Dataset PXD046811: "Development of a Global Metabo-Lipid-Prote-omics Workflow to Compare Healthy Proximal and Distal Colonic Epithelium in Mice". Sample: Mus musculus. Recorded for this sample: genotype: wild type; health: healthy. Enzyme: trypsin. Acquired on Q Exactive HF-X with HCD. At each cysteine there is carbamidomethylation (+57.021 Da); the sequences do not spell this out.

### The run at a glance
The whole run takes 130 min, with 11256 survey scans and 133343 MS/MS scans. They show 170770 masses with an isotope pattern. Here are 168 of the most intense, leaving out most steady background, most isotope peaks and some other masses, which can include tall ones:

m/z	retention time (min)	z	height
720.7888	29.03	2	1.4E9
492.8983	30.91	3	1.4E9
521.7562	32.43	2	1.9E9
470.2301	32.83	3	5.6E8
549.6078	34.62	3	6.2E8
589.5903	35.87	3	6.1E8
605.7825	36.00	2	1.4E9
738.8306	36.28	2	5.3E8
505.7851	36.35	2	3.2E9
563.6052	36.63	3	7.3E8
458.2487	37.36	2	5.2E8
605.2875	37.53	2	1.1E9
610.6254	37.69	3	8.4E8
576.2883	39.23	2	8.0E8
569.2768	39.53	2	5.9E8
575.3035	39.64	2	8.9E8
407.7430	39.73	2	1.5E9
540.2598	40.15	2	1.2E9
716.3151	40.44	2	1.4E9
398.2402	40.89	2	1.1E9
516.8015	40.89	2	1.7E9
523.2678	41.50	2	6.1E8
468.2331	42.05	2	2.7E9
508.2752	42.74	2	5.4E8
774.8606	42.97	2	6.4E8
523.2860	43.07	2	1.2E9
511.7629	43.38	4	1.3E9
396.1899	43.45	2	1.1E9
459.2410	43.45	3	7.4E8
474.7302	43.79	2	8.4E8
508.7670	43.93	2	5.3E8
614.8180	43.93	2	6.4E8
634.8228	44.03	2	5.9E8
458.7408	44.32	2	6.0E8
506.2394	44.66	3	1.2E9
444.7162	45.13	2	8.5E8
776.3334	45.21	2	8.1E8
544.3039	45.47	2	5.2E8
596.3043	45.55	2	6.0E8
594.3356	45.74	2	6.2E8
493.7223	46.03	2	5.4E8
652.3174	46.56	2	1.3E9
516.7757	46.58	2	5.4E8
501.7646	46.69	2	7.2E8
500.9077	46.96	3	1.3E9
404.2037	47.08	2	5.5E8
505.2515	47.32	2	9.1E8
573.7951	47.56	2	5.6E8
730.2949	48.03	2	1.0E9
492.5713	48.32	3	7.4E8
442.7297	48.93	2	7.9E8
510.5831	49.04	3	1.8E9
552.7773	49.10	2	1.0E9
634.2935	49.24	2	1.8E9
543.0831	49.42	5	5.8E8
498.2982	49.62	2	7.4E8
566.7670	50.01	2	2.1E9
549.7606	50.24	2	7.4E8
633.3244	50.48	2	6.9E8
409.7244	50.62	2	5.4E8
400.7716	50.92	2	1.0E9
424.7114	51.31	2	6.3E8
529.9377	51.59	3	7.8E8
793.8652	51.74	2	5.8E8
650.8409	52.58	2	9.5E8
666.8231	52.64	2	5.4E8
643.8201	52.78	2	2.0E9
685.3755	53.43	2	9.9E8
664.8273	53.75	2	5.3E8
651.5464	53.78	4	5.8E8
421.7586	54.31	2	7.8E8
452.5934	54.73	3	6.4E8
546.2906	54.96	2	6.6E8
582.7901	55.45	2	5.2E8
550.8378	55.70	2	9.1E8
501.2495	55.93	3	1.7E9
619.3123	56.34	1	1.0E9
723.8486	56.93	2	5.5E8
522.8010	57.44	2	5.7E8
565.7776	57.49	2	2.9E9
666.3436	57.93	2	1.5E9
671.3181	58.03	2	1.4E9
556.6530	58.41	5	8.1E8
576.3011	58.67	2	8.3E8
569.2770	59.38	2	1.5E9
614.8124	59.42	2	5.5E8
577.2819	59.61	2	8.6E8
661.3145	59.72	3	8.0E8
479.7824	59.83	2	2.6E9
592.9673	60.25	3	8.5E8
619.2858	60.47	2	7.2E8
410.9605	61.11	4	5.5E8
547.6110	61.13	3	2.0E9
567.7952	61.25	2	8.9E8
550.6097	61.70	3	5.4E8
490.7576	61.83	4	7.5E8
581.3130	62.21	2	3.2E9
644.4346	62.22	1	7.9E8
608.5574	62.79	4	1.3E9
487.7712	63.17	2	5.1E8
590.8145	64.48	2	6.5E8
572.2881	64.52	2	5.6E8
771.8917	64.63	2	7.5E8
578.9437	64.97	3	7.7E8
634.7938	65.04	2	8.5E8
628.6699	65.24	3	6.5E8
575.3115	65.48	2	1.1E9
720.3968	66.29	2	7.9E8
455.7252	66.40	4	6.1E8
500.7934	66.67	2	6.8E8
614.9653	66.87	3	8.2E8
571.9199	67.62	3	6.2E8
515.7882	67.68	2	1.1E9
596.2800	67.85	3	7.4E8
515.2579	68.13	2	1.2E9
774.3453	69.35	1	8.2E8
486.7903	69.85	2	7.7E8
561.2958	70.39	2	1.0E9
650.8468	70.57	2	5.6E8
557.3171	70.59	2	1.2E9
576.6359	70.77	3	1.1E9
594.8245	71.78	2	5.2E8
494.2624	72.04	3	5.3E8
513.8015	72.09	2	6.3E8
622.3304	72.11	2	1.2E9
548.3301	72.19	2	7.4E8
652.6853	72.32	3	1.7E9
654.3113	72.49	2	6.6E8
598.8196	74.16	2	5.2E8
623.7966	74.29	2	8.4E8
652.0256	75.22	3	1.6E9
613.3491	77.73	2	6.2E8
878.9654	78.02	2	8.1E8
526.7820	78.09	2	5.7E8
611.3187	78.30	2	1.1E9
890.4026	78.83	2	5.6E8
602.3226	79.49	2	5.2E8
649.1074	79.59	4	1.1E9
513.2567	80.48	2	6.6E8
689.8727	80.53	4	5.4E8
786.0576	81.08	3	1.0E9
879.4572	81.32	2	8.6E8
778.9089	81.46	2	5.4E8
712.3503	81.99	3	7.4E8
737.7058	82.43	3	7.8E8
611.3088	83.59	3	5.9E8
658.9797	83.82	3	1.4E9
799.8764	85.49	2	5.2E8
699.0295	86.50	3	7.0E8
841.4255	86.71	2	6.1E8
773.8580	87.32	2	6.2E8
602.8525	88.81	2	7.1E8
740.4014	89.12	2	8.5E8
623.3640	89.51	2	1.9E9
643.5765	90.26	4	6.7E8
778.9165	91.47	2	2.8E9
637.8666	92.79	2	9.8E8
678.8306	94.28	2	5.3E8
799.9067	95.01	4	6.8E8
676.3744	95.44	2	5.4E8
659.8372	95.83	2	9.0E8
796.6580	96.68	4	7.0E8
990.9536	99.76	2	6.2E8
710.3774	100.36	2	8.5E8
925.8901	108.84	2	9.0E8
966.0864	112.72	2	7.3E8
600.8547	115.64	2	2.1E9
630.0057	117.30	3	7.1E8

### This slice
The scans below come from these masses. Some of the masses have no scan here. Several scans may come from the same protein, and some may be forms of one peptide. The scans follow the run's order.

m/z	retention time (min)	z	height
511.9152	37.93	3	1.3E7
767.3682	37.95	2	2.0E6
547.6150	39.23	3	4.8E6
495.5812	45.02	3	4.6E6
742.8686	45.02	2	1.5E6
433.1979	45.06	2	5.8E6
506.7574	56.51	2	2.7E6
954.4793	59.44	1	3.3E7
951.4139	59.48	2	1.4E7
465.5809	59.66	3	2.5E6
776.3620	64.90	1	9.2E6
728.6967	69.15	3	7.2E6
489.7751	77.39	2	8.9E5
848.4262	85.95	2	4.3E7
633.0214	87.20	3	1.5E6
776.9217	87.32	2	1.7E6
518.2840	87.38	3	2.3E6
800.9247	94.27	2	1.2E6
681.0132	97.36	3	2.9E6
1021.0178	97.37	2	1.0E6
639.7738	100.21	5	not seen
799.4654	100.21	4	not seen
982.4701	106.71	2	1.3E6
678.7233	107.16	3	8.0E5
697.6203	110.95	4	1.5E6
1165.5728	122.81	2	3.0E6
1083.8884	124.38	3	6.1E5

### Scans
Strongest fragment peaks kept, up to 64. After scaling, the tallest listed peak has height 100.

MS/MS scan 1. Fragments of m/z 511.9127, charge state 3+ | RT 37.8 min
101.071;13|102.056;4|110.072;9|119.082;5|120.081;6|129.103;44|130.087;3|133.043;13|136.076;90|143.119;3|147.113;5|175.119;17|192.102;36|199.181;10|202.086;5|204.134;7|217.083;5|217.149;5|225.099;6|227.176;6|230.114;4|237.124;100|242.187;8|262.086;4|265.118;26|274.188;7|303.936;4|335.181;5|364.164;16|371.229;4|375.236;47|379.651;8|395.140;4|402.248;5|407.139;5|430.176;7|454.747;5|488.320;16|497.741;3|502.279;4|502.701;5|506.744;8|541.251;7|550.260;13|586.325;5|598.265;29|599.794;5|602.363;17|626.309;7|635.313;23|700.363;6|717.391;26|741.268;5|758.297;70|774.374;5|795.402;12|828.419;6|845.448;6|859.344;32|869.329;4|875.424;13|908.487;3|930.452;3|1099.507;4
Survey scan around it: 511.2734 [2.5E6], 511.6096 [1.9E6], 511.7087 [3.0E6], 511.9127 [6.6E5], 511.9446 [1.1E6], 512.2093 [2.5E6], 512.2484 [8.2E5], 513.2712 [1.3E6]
Plausible peptides:
#1 TYAVSHTQEDLNR (0.99)
Peaks accounted for:
237.124 → a2
136.076 → imm Y
265.118 → b2
635.313 → y11++
175.119 → y1
550.260 → y9++
101.071 → imm Q
875.424 → y7
110.072 → imm H
506.744 → y8++
541.251 → y9-H2O++
626.309 → y11-H2O++
774.374 → y6
599.794 → y10++
402.248 → y3
1099.507 → y9
102.056 → imm E
497.741 → y8-H2O++
Further peaks fit a co-eluting peptide: LKESQTQDNITVR, charge 3, m/z 511.27; its peaks: b2 242.187, y2 274.188, b3 371.229, y3 375.236, y4 488.320, y5 602.363, y6 717.391, y7 845.448, b8 930.452

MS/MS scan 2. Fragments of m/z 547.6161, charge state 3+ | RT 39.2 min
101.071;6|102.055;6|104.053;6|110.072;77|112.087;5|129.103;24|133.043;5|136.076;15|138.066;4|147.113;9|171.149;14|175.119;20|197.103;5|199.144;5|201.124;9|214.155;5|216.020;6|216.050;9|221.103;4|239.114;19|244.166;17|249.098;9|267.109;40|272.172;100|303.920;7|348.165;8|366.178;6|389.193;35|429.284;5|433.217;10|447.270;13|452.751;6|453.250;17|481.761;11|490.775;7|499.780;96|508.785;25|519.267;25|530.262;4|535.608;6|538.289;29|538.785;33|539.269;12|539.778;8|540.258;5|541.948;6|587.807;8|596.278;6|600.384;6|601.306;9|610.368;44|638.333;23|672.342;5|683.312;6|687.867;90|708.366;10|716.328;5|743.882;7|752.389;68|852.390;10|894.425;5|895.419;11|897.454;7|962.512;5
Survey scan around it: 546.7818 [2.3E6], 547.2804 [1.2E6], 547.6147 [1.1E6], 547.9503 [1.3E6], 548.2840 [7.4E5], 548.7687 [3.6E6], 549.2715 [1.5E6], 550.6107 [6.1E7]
Plausible peptides:
#1 HEVTVTLQCAGNRR (0.90)
Peaks accounted for:
687.867 → y12++
110.072 → imm H
752.389 → y13++
267.109 → b2
638.333 → y11++
175.119 → y1
239.114 → a2
249.098 → b2-H2O
587.807 → y10++
348.165 → b3-H2O
743.882 → y13-NH3++
102.055 → imm E
366.178 → b3
101.071 → imm Q
716.328 → y6-NH3
133.043 → imm C(cam)
112.087 → imm R-NH3

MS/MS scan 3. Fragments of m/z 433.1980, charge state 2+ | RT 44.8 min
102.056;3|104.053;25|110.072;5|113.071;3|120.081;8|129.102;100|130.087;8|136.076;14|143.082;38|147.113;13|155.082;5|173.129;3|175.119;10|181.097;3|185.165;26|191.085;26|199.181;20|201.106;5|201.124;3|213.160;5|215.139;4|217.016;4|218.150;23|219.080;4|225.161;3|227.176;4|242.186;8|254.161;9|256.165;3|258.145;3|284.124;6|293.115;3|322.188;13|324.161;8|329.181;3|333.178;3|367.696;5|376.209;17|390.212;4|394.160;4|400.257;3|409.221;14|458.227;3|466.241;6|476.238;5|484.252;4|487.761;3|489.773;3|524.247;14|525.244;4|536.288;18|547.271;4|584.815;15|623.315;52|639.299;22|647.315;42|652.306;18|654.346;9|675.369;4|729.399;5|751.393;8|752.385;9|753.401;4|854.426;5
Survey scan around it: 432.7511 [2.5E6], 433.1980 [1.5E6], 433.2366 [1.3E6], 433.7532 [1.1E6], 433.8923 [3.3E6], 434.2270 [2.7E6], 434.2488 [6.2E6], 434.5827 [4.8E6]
Plausible peptides:
#1 SMPRPDY (0.40)
#2 anything else (0.60)
Peaks accounted for:
647.315 → y5
191.085 → a2
104.053 → imm M
136.076 → imm Y
324.161 → y5++
394.160 → y3
219.080 → b2
Further peaks fit a co-eluting peptide: MPPGEIKVDDAK, charge 3, m/z 433.89; its peaks: y1 147.113, y2 218.150, y3 333.178, y5 547.271, y6 675.369, b7 753.401

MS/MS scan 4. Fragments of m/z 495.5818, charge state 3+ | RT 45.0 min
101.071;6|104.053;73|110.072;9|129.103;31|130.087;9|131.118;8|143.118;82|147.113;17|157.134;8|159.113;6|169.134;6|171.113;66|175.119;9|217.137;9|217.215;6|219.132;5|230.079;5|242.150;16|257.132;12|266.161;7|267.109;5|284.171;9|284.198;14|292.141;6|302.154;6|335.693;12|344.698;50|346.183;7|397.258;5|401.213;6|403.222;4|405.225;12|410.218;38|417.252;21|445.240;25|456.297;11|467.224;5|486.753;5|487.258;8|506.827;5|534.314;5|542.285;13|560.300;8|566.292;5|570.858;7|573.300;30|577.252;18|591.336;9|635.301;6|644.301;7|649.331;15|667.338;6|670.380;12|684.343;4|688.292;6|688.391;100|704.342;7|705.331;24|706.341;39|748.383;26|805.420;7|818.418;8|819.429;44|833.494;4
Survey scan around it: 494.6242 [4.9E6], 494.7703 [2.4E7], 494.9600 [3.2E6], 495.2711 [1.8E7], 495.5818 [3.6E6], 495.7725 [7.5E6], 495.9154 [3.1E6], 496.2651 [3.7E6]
Plausible peptides:
#1 HEVTVTLQCAGNR (0.90)
Peaks accounted for:
577.252 → y5
649.331 → b6-H2O
175.119 → y1
110.072 → imm H
346.183 → y3
101.071 → imm Q
667.338 → b6
688.292 → y6-NH3
566.292 → b5
267.109 → b2
467.224 → b4
Further peaks fit a co-eluting peptide: AVIMGAPGSGK, charge 2, m/z 494.27; its peaks: y1 147.113, b2 171.113, b3 284.198, y5 445.240, y7 573.300, y8 704.342

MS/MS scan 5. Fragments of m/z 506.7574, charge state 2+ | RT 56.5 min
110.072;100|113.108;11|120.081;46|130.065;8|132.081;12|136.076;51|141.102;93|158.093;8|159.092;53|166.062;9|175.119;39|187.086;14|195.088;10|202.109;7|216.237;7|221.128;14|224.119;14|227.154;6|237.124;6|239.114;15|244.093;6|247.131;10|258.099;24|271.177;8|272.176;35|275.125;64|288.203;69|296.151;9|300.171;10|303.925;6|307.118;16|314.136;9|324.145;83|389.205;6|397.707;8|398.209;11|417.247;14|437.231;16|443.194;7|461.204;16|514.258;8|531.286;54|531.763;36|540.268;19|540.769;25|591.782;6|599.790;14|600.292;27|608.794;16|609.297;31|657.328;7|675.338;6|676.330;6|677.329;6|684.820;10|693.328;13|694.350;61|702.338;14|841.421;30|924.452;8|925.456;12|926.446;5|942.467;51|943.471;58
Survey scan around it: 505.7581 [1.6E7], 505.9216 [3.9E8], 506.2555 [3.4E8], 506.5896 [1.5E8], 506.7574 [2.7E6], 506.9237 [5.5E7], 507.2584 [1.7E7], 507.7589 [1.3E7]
Plausible peptides: unknown

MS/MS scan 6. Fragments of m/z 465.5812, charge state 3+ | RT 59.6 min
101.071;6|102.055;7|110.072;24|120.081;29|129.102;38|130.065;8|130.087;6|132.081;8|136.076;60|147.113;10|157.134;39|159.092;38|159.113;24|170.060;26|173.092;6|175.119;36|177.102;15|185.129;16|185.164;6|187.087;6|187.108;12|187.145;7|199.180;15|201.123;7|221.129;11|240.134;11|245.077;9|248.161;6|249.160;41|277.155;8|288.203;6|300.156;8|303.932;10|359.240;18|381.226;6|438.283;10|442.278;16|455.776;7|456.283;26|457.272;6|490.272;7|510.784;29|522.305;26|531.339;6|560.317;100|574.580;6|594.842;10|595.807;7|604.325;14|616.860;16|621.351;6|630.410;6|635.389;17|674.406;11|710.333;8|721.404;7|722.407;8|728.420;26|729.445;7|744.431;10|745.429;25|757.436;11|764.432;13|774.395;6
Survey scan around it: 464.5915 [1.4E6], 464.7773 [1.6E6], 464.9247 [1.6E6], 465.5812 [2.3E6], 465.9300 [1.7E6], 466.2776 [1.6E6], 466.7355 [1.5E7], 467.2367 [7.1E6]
Plausible peptides:
#1 WNSNKELYALR with an M+1 precursor (0.99)
Peaks accounted for:
136.076 → imm Y
159.092 → imm W
175.119 → y1
522.305 → y4
359.240 → y3
635.389 → y5
604.325 → y10++
764.432 → y6
595.807 → y10-NH3++
102.055 → imm E
288.203 → y2

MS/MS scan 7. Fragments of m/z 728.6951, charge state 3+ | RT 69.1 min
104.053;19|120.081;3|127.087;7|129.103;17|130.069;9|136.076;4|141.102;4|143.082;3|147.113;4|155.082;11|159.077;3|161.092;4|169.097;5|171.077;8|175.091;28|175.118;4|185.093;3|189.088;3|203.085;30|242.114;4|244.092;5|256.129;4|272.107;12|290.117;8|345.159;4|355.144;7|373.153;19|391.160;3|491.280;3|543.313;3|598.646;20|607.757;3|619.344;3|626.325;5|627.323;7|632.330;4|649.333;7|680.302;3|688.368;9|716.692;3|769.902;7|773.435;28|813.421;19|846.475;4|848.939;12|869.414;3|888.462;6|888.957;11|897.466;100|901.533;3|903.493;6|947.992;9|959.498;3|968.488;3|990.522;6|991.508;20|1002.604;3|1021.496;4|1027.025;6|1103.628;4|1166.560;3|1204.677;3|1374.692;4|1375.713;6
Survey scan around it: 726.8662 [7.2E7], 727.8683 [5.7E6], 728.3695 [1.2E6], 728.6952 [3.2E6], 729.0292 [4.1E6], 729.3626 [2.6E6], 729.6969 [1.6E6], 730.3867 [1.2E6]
Plausible peptides:
#1 MASTPASYGNTTTKPMGLLSR (0.99)
Peaks accounted for:
897.466 → y17++
203.085 → b2
773.435 → y7
175.091 → a2
991.508 → y19++
104.053 → imm M
373.153 → b4-H2O
813.421 → y15++
272.107 → b3-H2O
848.939 → y16++
888.957 → y17-NH3++
947.992 → y18++
688.368 → y13++
171.077 → int ST-H2O
290.117 → b3
769.902 → y14++
888.462 → y17-H2O++
1027.025 → y20++
169.097 → int PA
175.118 → y1
1103.628 → y10
256.129 → int PAS
136.076 → imm Y
161.092 → int ST-CO
141.102 → int PA-CO
632.330 → y18+++
391.160 → b4
1204.677 → y11
901.533 → y8
189.088 → int ST
543.313 → y10-H2O++
159.077 → int AS
Further peaks fit a co-eluting peptide: GPLTDVKVPSAESGGGLQSSAVK, charge 3, m/z 728.72; its peaks: y1 147.113, b2 155.082, y5 491.280, y6 619.344, y10 903.493, y11 990.522, y15 1374.692

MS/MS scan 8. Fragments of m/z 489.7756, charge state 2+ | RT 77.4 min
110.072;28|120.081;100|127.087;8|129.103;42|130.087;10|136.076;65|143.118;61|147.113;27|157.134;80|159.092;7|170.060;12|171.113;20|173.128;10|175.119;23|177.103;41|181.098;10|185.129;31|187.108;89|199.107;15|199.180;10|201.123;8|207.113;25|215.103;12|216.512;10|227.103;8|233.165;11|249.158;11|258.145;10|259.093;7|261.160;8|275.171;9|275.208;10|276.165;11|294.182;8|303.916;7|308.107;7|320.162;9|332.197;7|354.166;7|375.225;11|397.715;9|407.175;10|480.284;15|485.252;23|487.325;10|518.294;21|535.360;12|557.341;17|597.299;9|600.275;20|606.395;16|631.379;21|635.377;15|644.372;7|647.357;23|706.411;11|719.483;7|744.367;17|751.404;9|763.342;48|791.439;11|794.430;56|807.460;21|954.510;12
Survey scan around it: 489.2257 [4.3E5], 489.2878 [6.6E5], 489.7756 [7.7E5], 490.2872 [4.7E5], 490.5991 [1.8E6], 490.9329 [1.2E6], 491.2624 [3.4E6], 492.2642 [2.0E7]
Plausible peptides:
#1 ALFCVLQK (0.99)
Peaks accounted for:
120.081 → imm F
157.134 → a2
794.430 → y6
129.103 → y1-H2O
185.129 → b2
147.113 → y1
647.357 → y5
130.087 → y1-NH3
487.325 → y4
258.145 → y2-NH3
407.175 → int FCV
397.715 → y6++
275.171 → y2
332.197 → b3
Further peaks fit a co-eluting peptide: GITAFIVEK, charge 2, m/z 489.29; its peaks: b2 171.113, y3 375.225, y5 635.377, y6 706.411, y7 807.460

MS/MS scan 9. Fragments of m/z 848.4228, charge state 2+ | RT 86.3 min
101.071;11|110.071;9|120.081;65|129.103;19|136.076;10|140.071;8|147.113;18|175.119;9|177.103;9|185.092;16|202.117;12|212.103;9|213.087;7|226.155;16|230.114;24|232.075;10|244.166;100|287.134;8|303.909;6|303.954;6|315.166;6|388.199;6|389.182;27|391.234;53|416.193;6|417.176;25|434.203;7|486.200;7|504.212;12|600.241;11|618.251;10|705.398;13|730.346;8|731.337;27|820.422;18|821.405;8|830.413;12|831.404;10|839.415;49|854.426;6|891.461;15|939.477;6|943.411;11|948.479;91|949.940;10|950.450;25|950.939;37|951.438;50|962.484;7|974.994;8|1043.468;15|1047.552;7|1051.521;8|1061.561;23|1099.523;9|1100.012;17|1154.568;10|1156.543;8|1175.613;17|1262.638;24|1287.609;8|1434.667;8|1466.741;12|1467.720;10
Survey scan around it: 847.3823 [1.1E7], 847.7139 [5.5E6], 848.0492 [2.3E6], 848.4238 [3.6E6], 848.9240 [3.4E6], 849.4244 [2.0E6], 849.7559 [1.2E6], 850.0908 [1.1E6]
Plausible peptides:
#1 QTGFSNLGADNSIFPK (0.99)
Peaks accounted for:
244.166 → y2
948.479 → y9
120.081 → imm F
391.234 → y3
839.415 → precursor-H2O++
731.337 → b7-NH3
417.176 → b4-NH3
230.114 → b2
1262.638 → y12
1061.561 → y10
129.103 → y1-H2O
147.113 → y1
820.422 → y7
1175.613 → y11
226.155 → y2-H2O
891.461 → y8
705.398 → y6
504.212 → b5-NH3
202.117 → a2
1466.741 → y14
101.071 → a1
618.251 → b6-NH3
212.103 → b2-H2O
730.346 → b7-H2O
287.134 → b3
1434.667 → b14-H2O
1287.609 → b13-H2O
213.087 → b2-NH3
434.203 → b4
416.193 → b4-H2O
315.166 → int SNL

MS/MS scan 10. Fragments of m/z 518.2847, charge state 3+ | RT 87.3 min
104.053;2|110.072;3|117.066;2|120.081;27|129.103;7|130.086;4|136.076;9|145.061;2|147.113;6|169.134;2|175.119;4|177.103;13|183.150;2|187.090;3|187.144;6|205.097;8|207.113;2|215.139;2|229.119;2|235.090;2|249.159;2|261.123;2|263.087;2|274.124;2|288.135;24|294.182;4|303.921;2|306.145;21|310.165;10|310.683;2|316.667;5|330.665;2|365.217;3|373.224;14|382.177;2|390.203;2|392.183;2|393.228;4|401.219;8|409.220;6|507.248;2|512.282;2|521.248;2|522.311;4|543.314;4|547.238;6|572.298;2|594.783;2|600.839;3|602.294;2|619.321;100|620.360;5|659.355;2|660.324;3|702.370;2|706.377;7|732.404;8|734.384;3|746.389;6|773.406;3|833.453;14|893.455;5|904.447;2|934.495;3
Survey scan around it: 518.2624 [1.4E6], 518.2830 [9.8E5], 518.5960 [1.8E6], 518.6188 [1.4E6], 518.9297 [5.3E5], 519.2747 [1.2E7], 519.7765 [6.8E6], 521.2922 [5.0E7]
Plausible peptides:
#1 KLDSVYLDPLAYR (0.90)
Peaks accounted for:
136.076 → imm Y
706.377 → b6
409.220 → y3
543.314 → b5
175.119 → y1
734.384 → y6
934.495 → b8
512.282 → precursor-H2O+++
Further peaks fit a co-eluting peptide: SGQHHIFSFFAFK, charge 3, m/z 518.26; its peaks: b2 145.061, y1 147.113, y2 294.182, y3 365.217, b5 547.238, y5 659.355, b6 660.324, y6 746.389, y7 893.455

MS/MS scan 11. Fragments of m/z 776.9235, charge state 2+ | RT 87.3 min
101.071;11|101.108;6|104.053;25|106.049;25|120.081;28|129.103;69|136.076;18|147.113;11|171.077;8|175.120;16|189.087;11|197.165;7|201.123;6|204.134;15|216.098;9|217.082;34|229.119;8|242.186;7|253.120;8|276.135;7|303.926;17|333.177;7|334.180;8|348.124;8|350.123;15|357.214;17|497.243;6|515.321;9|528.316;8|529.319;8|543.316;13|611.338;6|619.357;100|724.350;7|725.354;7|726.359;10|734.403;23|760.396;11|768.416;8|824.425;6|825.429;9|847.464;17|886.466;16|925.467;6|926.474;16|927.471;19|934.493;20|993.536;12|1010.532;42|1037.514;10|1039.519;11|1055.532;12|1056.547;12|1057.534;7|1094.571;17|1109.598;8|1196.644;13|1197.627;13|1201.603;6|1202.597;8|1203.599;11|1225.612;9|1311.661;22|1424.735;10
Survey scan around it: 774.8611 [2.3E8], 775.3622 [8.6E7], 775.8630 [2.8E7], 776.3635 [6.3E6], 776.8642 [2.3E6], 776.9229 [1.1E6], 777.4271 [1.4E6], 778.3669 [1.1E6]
The same neutral mass as scan 10, in a different charge state and at about the same time. The peaks in common include that scan's b5, b8 and y1.
Plausible peptides:
#1 KLDSVYLDPLAYR (0.99)
Peaks accounted for:
619.357 → y5
1010.532 → y8
1311.661 → y11
934.493 → b8
136.076 → imm Y
847.464 → y7
357.214 → b3
175.120 → y1
543.316 → b5
1196.644 → y10
1424.735 → y12
515.321 → a5
768.416 → precursor-NH3++
1109.598 → y9
242.186 → b2
101.108 → a1

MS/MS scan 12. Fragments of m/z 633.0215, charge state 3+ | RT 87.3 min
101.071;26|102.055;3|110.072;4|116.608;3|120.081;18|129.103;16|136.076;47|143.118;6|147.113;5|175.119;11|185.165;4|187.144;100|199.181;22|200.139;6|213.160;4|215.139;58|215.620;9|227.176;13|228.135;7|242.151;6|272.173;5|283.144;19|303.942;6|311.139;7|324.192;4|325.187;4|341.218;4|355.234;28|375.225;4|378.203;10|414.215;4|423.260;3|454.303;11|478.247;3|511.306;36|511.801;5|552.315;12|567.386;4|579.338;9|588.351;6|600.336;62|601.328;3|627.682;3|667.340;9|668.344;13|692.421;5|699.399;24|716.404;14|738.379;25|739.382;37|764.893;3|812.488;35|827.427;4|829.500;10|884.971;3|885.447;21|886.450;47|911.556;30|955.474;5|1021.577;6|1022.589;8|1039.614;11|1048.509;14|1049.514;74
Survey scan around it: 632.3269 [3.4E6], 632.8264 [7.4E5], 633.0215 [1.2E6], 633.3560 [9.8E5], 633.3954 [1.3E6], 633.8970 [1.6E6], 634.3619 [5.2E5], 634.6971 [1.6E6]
Plausible peptides:
#1 KQEVDVQQLIQDAVKR (0.90)
Peaks accounted for:
739.382 → b13-H2O++
101.071 → imm Q
120.081 → b2-H2O++
716.404 → y6
175.119 → y1
829.500 → y7
588.351 → y5
955.474 → b8
827.427 → b7
414.215 → b7++
102.055 → imm E
478.247 → b8++
884.971 → y15++
Further peaks fit a co-eluting peptide: LLQVLVPQVEK, charge 2, m/z 633.40; its peaks: y1 147.113, b2 227.176, b3 355.234, y3 375.225, b4 454.303, b5 567.386, y5 600.336, y6 699.399, y7 812.488, y8 911.556, y9 1039.614

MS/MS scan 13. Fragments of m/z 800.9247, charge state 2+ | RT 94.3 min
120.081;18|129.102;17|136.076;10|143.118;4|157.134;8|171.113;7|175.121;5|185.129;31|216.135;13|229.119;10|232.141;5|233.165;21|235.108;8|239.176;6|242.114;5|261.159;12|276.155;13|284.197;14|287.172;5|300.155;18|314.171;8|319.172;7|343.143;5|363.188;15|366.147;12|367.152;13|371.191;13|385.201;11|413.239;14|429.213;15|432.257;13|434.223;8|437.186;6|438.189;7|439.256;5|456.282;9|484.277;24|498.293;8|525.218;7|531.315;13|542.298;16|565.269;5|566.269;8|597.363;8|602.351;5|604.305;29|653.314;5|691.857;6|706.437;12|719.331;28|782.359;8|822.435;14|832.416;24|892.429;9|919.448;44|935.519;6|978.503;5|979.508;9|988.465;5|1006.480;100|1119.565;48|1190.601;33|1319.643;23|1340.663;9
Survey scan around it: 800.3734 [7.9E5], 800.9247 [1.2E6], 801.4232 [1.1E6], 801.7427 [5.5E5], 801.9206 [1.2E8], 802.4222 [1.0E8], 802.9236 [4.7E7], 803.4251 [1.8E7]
Plausible peptides:
#1 FLGSGGFIGYAPSLSK (0.90)
Peaks accounted for:
233.165 → a2
120.081 → imm F
129.102 → y1-H2O
822.435 → y8
531.315 → y5
216.135 → y2-H2O
261.159 → b2
136.076 → imm Y
935.519 → y9
602.351 → y6
Further peaks fit a co-eluting peptide: LAVEALSSLDGDLSGR, charge 2, m/z 801.92; its peaks: b2 185.129, y2 232.141, b3 284.197, y3 319.172, b4 413.239, y4 432.257, b5 484.277, b6 597.363, y6 604.305, y7 719.331, y8 832.416, y9 919.448, y10 1006.480, y11 1119.565, y12 1190.601, y13 1319.643

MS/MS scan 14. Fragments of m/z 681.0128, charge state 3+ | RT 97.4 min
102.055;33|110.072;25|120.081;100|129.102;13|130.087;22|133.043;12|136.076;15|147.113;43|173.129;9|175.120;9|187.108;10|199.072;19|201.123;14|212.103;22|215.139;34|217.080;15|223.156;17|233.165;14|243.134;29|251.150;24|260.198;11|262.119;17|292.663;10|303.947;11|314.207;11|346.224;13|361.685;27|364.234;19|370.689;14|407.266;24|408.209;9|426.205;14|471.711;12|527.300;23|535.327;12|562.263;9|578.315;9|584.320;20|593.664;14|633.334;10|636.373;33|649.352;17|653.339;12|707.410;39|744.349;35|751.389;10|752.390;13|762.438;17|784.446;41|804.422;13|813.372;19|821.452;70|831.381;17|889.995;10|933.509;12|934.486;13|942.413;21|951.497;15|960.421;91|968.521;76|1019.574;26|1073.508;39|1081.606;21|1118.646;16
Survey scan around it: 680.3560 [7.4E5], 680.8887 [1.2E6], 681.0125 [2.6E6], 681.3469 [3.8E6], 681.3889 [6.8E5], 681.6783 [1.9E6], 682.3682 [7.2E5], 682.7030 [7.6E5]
Plausible peptides:
#1 HILYGCSEIFNATQFIK (0.99)
Peaks accounted for:
120.081 → imm F
960.421 → b8
968.521 → y8
821.452 → y7
147.113 → y1
707.410 → y6
1073.508 → b9
744.349 → b6
215.139 → int EI-CO
636.373 → y5
102.055 → imm E
243.134 → int EI
110.072 → imm H
251.150 → b2
407.266 → y3
527.300 → b4
130.087 → y1-NH3
942.413 → b8-H2O
1081.606 → y9
584.320 → b5
813.372 → b7-H2O
199.072 → int SE-H2O
364.234 → b3
223.156 → a2
831.381 → b7
262.119 → int FN
951.497 → y8-NH3
136.076 → imm Y
217.080 → int SE
129.102 → y1-H2O
804.422 → y7-NH3
346.224 → b3-H2O
471.711 → b8-H2O++
133.043 → imm C(cam)
535.327 → y4
260.198 → y2
292.663 → b5++

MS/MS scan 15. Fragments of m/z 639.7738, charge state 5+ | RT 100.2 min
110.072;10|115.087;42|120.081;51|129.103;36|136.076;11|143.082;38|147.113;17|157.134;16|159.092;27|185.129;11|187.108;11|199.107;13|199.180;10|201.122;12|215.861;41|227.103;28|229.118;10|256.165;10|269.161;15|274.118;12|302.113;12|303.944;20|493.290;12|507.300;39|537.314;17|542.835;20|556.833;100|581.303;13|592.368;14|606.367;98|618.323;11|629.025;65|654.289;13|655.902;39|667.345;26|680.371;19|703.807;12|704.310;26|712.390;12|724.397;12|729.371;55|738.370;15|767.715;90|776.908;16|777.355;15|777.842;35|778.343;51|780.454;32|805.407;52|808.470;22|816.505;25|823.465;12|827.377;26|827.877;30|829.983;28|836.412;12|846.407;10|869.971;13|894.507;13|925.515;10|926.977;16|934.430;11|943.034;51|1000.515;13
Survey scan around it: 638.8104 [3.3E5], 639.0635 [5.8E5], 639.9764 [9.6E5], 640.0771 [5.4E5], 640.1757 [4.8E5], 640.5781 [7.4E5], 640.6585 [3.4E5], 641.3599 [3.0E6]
Plausible peptides:
#1 LLHKGHEVVVVVPEVSWQLTKPLNFVVK (0.90)
Peaks accounted for:
556.833 → b10++
606.367 → y5
629.025 → y16+++
943.034 → y16++
120.081 → imm F
655.902 → b12++
507.300 → b9++
129.103 → y1-H2O
780.454 → y13++
829.983 → y14++
159.092 → imm W
816.505 → y7
147.113 → y1
894.507 → y15++
110.072 → imm H
199.180 → a2

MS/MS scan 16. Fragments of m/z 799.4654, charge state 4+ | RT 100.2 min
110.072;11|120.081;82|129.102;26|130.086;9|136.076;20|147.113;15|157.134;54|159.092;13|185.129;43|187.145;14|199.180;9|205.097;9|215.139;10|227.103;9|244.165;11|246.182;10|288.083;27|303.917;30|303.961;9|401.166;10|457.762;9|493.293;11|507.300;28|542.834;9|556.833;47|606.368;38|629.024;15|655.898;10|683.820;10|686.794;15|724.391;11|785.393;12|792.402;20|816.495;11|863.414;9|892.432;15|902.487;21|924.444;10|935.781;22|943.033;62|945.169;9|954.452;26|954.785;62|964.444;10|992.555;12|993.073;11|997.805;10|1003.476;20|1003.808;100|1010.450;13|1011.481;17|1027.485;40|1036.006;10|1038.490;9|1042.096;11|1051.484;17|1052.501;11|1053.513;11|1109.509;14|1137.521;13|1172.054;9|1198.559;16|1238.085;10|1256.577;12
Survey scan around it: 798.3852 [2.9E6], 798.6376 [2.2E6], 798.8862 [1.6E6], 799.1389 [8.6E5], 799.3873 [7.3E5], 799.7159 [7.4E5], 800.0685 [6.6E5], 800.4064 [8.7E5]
The same neutral mass as scan 15, in a different charge state and at about the same time. Recurring here: that scan's b9++, b10++, b12++, y1, y5, y7, y16++ and y16+++.
Plausible peptides:
#1 LLHKGHEVVVVVPEVSWQLTKPLNFVVK (0.90)
Peaks accounted for:
120.081 → imm F
943.033 → y16++
556.833 → b10++
606.368 → y5
507.300 → b9++
129.102 → y1-H2O
147.113 → y1
629.024 → y16+++
159.092 → imm W
992.555 → y17++
816.495 → y7
110.072 → imm H
1042.096 → y18++
246.182 → y2
655.898 → b12++
457.762 → b8++
130.086 → y1-NH3
199.180 → a2

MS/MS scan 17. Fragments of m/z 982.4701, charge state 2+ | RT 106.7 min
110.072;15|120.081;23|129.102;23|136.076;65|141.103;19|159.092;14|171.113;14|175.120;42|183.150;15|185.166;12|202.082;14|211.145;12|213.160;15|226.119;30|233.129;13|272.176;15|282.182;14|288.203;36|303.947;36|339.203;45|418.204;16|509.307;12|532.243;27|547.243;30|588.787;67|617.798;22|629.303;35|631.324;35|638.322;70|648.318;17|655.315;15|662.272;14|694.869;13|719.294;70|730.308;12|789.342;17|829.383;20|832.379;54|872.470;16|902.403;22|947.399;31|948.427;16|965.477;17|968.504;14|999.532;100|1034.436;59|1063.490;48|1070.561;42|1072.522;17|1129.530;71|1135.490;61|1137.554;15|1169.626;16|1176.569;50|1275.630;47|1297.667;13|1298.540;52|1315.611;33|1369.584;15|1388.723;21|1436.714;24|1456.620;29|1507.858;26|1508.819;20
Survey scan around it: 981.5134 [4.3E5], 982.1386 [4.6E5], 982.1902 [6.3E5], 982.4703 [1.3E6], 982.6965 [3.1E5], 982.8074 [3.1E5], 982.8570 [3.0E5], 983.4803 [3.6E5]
Plausible peptides:
#1 LWSNFWGGLSADGYYAR with an M+1 precursor (0.90)
Peaks accounted for:
1129.530 → y11
136.076 → imm Y
832.379 → y15++
175.120 → y1
629.303 → y5
1315.611 → y12
120.081 → imm F
902.403 → y8
648.318 → b5
1072.522 → y10
948.427 → b8
272.176 → a2
159.092 → imm W

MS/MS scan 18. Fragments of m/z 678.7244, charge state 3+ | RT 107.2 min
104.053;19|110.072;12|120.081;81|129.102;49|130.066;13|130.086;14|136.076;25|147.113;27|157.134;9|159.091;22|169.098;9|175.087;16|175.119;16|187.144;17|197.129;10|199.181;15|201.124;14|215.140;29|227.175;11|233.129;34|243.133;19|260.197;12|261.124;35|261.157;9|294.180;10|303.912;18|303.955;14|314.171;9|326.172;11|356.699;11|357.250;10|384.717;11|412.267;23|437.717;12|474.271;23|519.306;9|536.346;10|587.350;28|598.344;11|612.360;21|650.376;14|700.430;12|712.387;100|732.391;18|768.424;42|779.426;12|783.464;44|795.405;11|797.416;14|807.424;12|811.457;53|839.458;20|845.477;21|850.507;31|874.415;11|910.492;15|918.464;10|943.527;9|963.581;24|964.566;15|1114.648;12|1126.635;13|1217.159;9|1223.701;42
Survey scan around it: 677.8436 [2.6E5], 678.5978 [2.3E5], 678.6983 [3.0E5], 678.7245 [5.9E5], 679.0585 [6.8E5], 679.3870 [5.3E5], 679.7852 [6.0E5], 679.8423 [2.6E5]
Plausible peptides:
#1 RVGVWNVPYISNIYLIK (0.99)
Peaks accounted for:
712.387 → b6
120.081 → b2-NH3++
811.457 → b7
129.102 → y1-H2O
783.464 → a7
1223.701 → y10
261.124 → int PY
233.129 → int PY-CO
850.507 → y7
147.113 → y1
136.076 → imm Y
963.581 → y8
412.267 → b4
159.091 → imm W
612.360 → y10++
187.144 → y3++
199.181 → int LI-CO
201.124 → int IS
130.086 → y1-NH3
1126.635 → y9
260.197 → y2
356.699 → b6++
598.344 → b5
227.175 → int LI
197.129 → int VP
536.346 → y4

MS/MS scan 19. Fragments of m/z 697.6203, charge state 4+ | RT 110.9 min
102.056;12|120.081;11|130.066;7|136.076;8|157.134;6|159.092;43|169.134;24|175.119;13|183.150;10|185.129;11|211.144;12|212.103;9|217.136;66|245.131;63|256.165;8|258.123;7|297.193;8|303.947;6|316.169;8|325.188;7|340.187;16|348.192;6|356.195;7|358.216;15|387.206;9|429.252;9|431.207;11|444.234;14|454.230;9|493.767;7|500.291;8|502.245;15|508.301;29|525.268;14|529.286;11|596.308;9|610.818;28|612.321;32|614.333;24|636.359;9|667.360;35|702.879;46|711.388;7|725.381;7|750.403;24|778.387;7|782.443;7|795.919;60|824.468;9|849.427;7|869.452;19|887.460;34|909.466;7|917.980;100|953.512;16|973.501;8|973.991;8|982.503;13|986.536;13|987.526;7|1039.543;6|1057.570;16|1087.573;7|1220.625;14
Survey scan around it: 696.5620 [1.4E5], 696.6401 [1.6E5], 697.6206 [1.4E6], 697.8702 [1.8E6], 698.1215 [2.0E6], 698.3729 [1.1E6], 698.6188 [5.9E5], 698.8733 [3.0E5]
Plausible peptides:
#1 LMLAAGGPLEPFWALYAVHNQPHVR (0.99)
Peaks accounted for:
917.980 → y15++
217.136 → a2
245.131 → b2
795.919 → y13++
702.879 → y12++
159.092 → imm W
667.360 → y11++
887.460 → y7
612.321 → y15+++
508.301 → y4
610.818 → y10++
614.333 → b7
750.403 → y6
869.452 → y14++
953.512 → b10
1057.570 → y9
340.187 → int PLE
358.216 → b3
502.245 → int PFWA
1220.625 → y10
444.234 → y7++
982.503 → y16++
175.119 → y1
986.536 → y8
102.056 → imm E
211.144 → int PL
431.207 → int PFW
529.286 → y9++
120.081 → imm F
185.129 → int LA
183.150 → int PL-CO
429.252 → b4
387.206 → int MLAA
636.359 → y5
212.103 → int GGP
824.468 → b9
973.501 → y16-H2O++
973.991 → y16-NH3++
500.291 → b5
136.076 → imm Y
316.169 → int MLA
256.165 → int LAA
1087.573 → y18++
325.188 → int GGPL
258.123 → int WA
909.466 → y15-NH3++
711.388 → b8
493.767 → y8++
725.381 → y18+++
778.387 → int PFWALY
157.134 → int LA-CO
348.192 → int ALY

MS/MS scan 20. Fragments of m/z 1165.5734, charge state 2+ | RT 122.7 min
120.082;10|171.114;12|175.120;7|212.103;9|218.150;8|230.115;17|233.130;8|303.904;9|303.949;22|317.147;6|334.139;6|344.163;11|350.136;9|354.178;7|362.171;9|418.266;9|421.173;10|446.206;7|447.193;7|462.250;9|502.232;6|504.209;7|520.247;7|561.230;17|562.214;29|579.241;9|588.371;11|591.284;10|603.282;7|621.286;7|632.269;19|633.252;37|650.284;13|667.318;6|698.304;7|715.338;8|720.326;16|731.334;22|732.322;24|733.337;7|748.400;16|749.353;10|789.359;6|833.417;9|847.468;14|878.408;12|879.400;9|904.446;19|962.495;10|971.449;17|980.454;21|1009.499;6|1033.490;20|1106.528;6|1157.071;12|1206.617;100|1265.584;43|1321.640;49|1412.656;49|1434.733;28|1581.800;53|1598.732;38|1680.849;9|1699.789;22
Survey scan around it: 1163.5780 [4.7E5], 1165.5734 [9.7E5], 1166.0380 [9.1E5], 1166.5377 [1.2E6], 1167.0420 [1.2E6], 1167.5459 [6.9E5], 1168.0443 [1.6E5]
Plausible peptides:
#1 QTSFDAVFLDPFDVCGLTVAK (0.99)
Peaks accounted for:
1206.617 → y11
1581.800 → y14
1321.640 → y12
633.252 → b6-NH3
562.214 → b5-NH3
1434.733 → y13
732.322 → b7-NH3
731.334 → b7-H2O
632.269 → b6-H2O
561.230 → b5-H2O
230.115 → b2
748.400 → y7
847.468 → y8
650.284 → b6
878.408 → b8-H2O
1157.071 → precursor-NH3++
588.371 → y6
421.173 → int SFDA
749.353 → b7
962.495 → y9
120.082 → imm F
879.400 → b8-NH3
350.136 → int SFD
362.171 → int FDV
1680.849 → y15
212.103 → b2-H2O
579.241 → b5
418.266 → y4
218.150 → y2
446.206 → b4-H2O
447.193 → b4-NH3
317.147 → b3
1009.499 → b9
1106.528 → b10-H2O
334.139 → int FDA
Further peaks fit a co-eluting peptide: VASNPYTWFTMEALEETWR, charge 2, m/z 1166.04; its peaks: b2 171.114, y1 175.120, y6 833.417, y7 904.446, y8 1033.490, y10 1265.584, y11 1412.656, y12 1598.732, y13 1699.789

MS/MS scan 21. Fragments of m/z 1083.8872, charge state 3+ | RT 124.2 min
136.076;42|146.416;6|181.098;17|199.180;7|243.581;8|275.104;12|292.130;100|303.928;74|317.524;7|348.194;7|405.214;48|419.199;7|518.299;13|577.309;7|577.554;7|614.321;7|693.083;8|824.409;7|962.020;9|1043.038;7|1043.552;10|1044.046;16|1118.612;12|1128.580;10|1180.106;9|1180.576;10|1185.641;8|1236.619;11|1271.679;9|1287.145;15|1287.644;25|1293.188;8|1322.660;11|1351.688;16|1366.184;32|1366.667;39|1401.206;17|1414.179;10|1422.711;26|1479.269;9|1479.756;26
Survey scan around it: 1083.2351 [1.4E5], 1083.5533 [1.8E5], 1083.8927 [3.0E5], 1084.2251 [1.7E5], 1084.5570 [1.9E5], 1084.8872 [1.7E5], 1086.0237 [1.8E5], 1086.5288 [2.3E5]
Plausible peptides:
#1 YQILSATLEDVLTEGHCLSPVVVESDFVK with an M+1 precursor (0.90)
Peaks accounted for:
292.130 → b2
405.214 → b3
136.076 → imm Y
1366.184 → y25++
1422.711 → y26++
1287.644 → y23++ iso1
1287.145 → y23++
518.299 → b4
1118.612 → y10
275.104 → b2-NH3
1236.619 → y22++
1322.660 → y24++
1479.269 → y27++

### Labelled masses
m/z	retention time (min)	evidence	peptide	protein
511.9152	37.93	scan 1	TYAVSHTQEDLNR	Ugt1a7
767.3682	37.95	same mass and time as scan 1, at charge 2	TYAVSHTQEDLNR	Ugt1a7
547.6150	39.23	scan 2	HEVTVTLQCAGNRR	Suox
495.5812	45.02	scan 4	HEVTVTLQCAGNR	Suox
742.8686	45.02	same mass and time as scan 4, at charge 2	HEVTVTLQCAGNR	Suox
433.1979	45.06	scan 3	SMPRPDY (only a guess)	Muc13, if the peptide is right
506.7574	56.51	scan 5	unlabelled	-
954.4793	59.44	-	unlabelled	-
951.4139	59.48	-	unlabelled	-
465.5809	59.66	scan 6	WNSNKELYALR with an M+1 precursor	Psmf1
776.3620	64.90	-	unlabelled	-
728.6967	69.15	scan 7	MASTPASYGNTTTKPMGLLSR	Scfd1
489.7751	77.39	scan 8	ALFCVLQK	Gsdme
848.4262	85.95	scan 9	QTGFSNLGADNSIFPK	Muc13
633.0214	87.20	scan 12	KQEVDVQQLIQDAVKR	Gsdme
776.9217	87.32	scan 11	KLDSVYLDPLAYR	Gsdme
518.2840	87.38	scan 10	KLDSVYLDPLAYR	Gsdme
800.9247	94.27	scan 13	FLGSGGFIGYAPSLSK	Plod1
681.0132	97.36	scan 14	HILYGCSEIFNATQFIK	Scfd1
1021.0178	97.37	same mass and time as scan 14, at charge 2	HILYGCSEIFNATQFIK	Scfd1
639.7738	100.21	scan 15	LLHKGHEVVVVVPEVSWQLTKPLNFVVK	Ugt1a7
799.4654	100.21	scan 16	LLHKGHEVVVVVPEVSWQLTKPLNFVVK	Ugt1a7
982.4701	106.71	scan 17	LWSNFWGGLSADGYYAR with an M+1 precursor	Plod1
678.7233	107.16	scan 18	RVGVWNVPYISNIYLIK	Plod1
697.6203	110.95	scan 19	LMLAAGGPLEPFWALYAVHNQPHVR	Suox
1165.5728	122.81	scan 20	QTSFDAVFLDPFDVCGLTVAK	Ugt1a7
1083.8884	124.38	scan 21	YQILSATLEDVLTEGHCLSPVVVESDFVK with an M+1 precursor	Gsdme

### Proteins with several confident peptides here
- Scans 1, 15, 16 and 20: 3 peptides of UDP-glucuronosyltransferase 1A7 (Ugt1a7, Q6ZQM8). These scans cover residues 48-88 and 140-160 of its 531 residues.
- Scans 2, 4 and 19: 3 peptides of Sulfite oxidase, mitochondrial (Suox, Q8R086). These scans cover residues 126-150 and 257-270 of its 546 residues.
- Scans 7 and 14: 2 peptides of Sec1 family domain-containing protein 1 (Scfd1, Q8BRF7). These scans cover residues 499-519 and 615-631 of its 639 residues.
- Scans 8, 10, 11, 12 and 21: 4 peptides of Gasdermin-E (Gsdme, Q9Z2D3). These scans cover residues 51-79, 120-135, 249-261 and 309-316 of its 512 residues.
- Scans 13, 17 and 18: 3 peptides of Procollagen-lysine,2-oxoglutarate 5-dioxygenase 1 (Plod1, Q9R0E2). These scans cover residues 152-167, 415-431 and 443-459 of its 728 residues.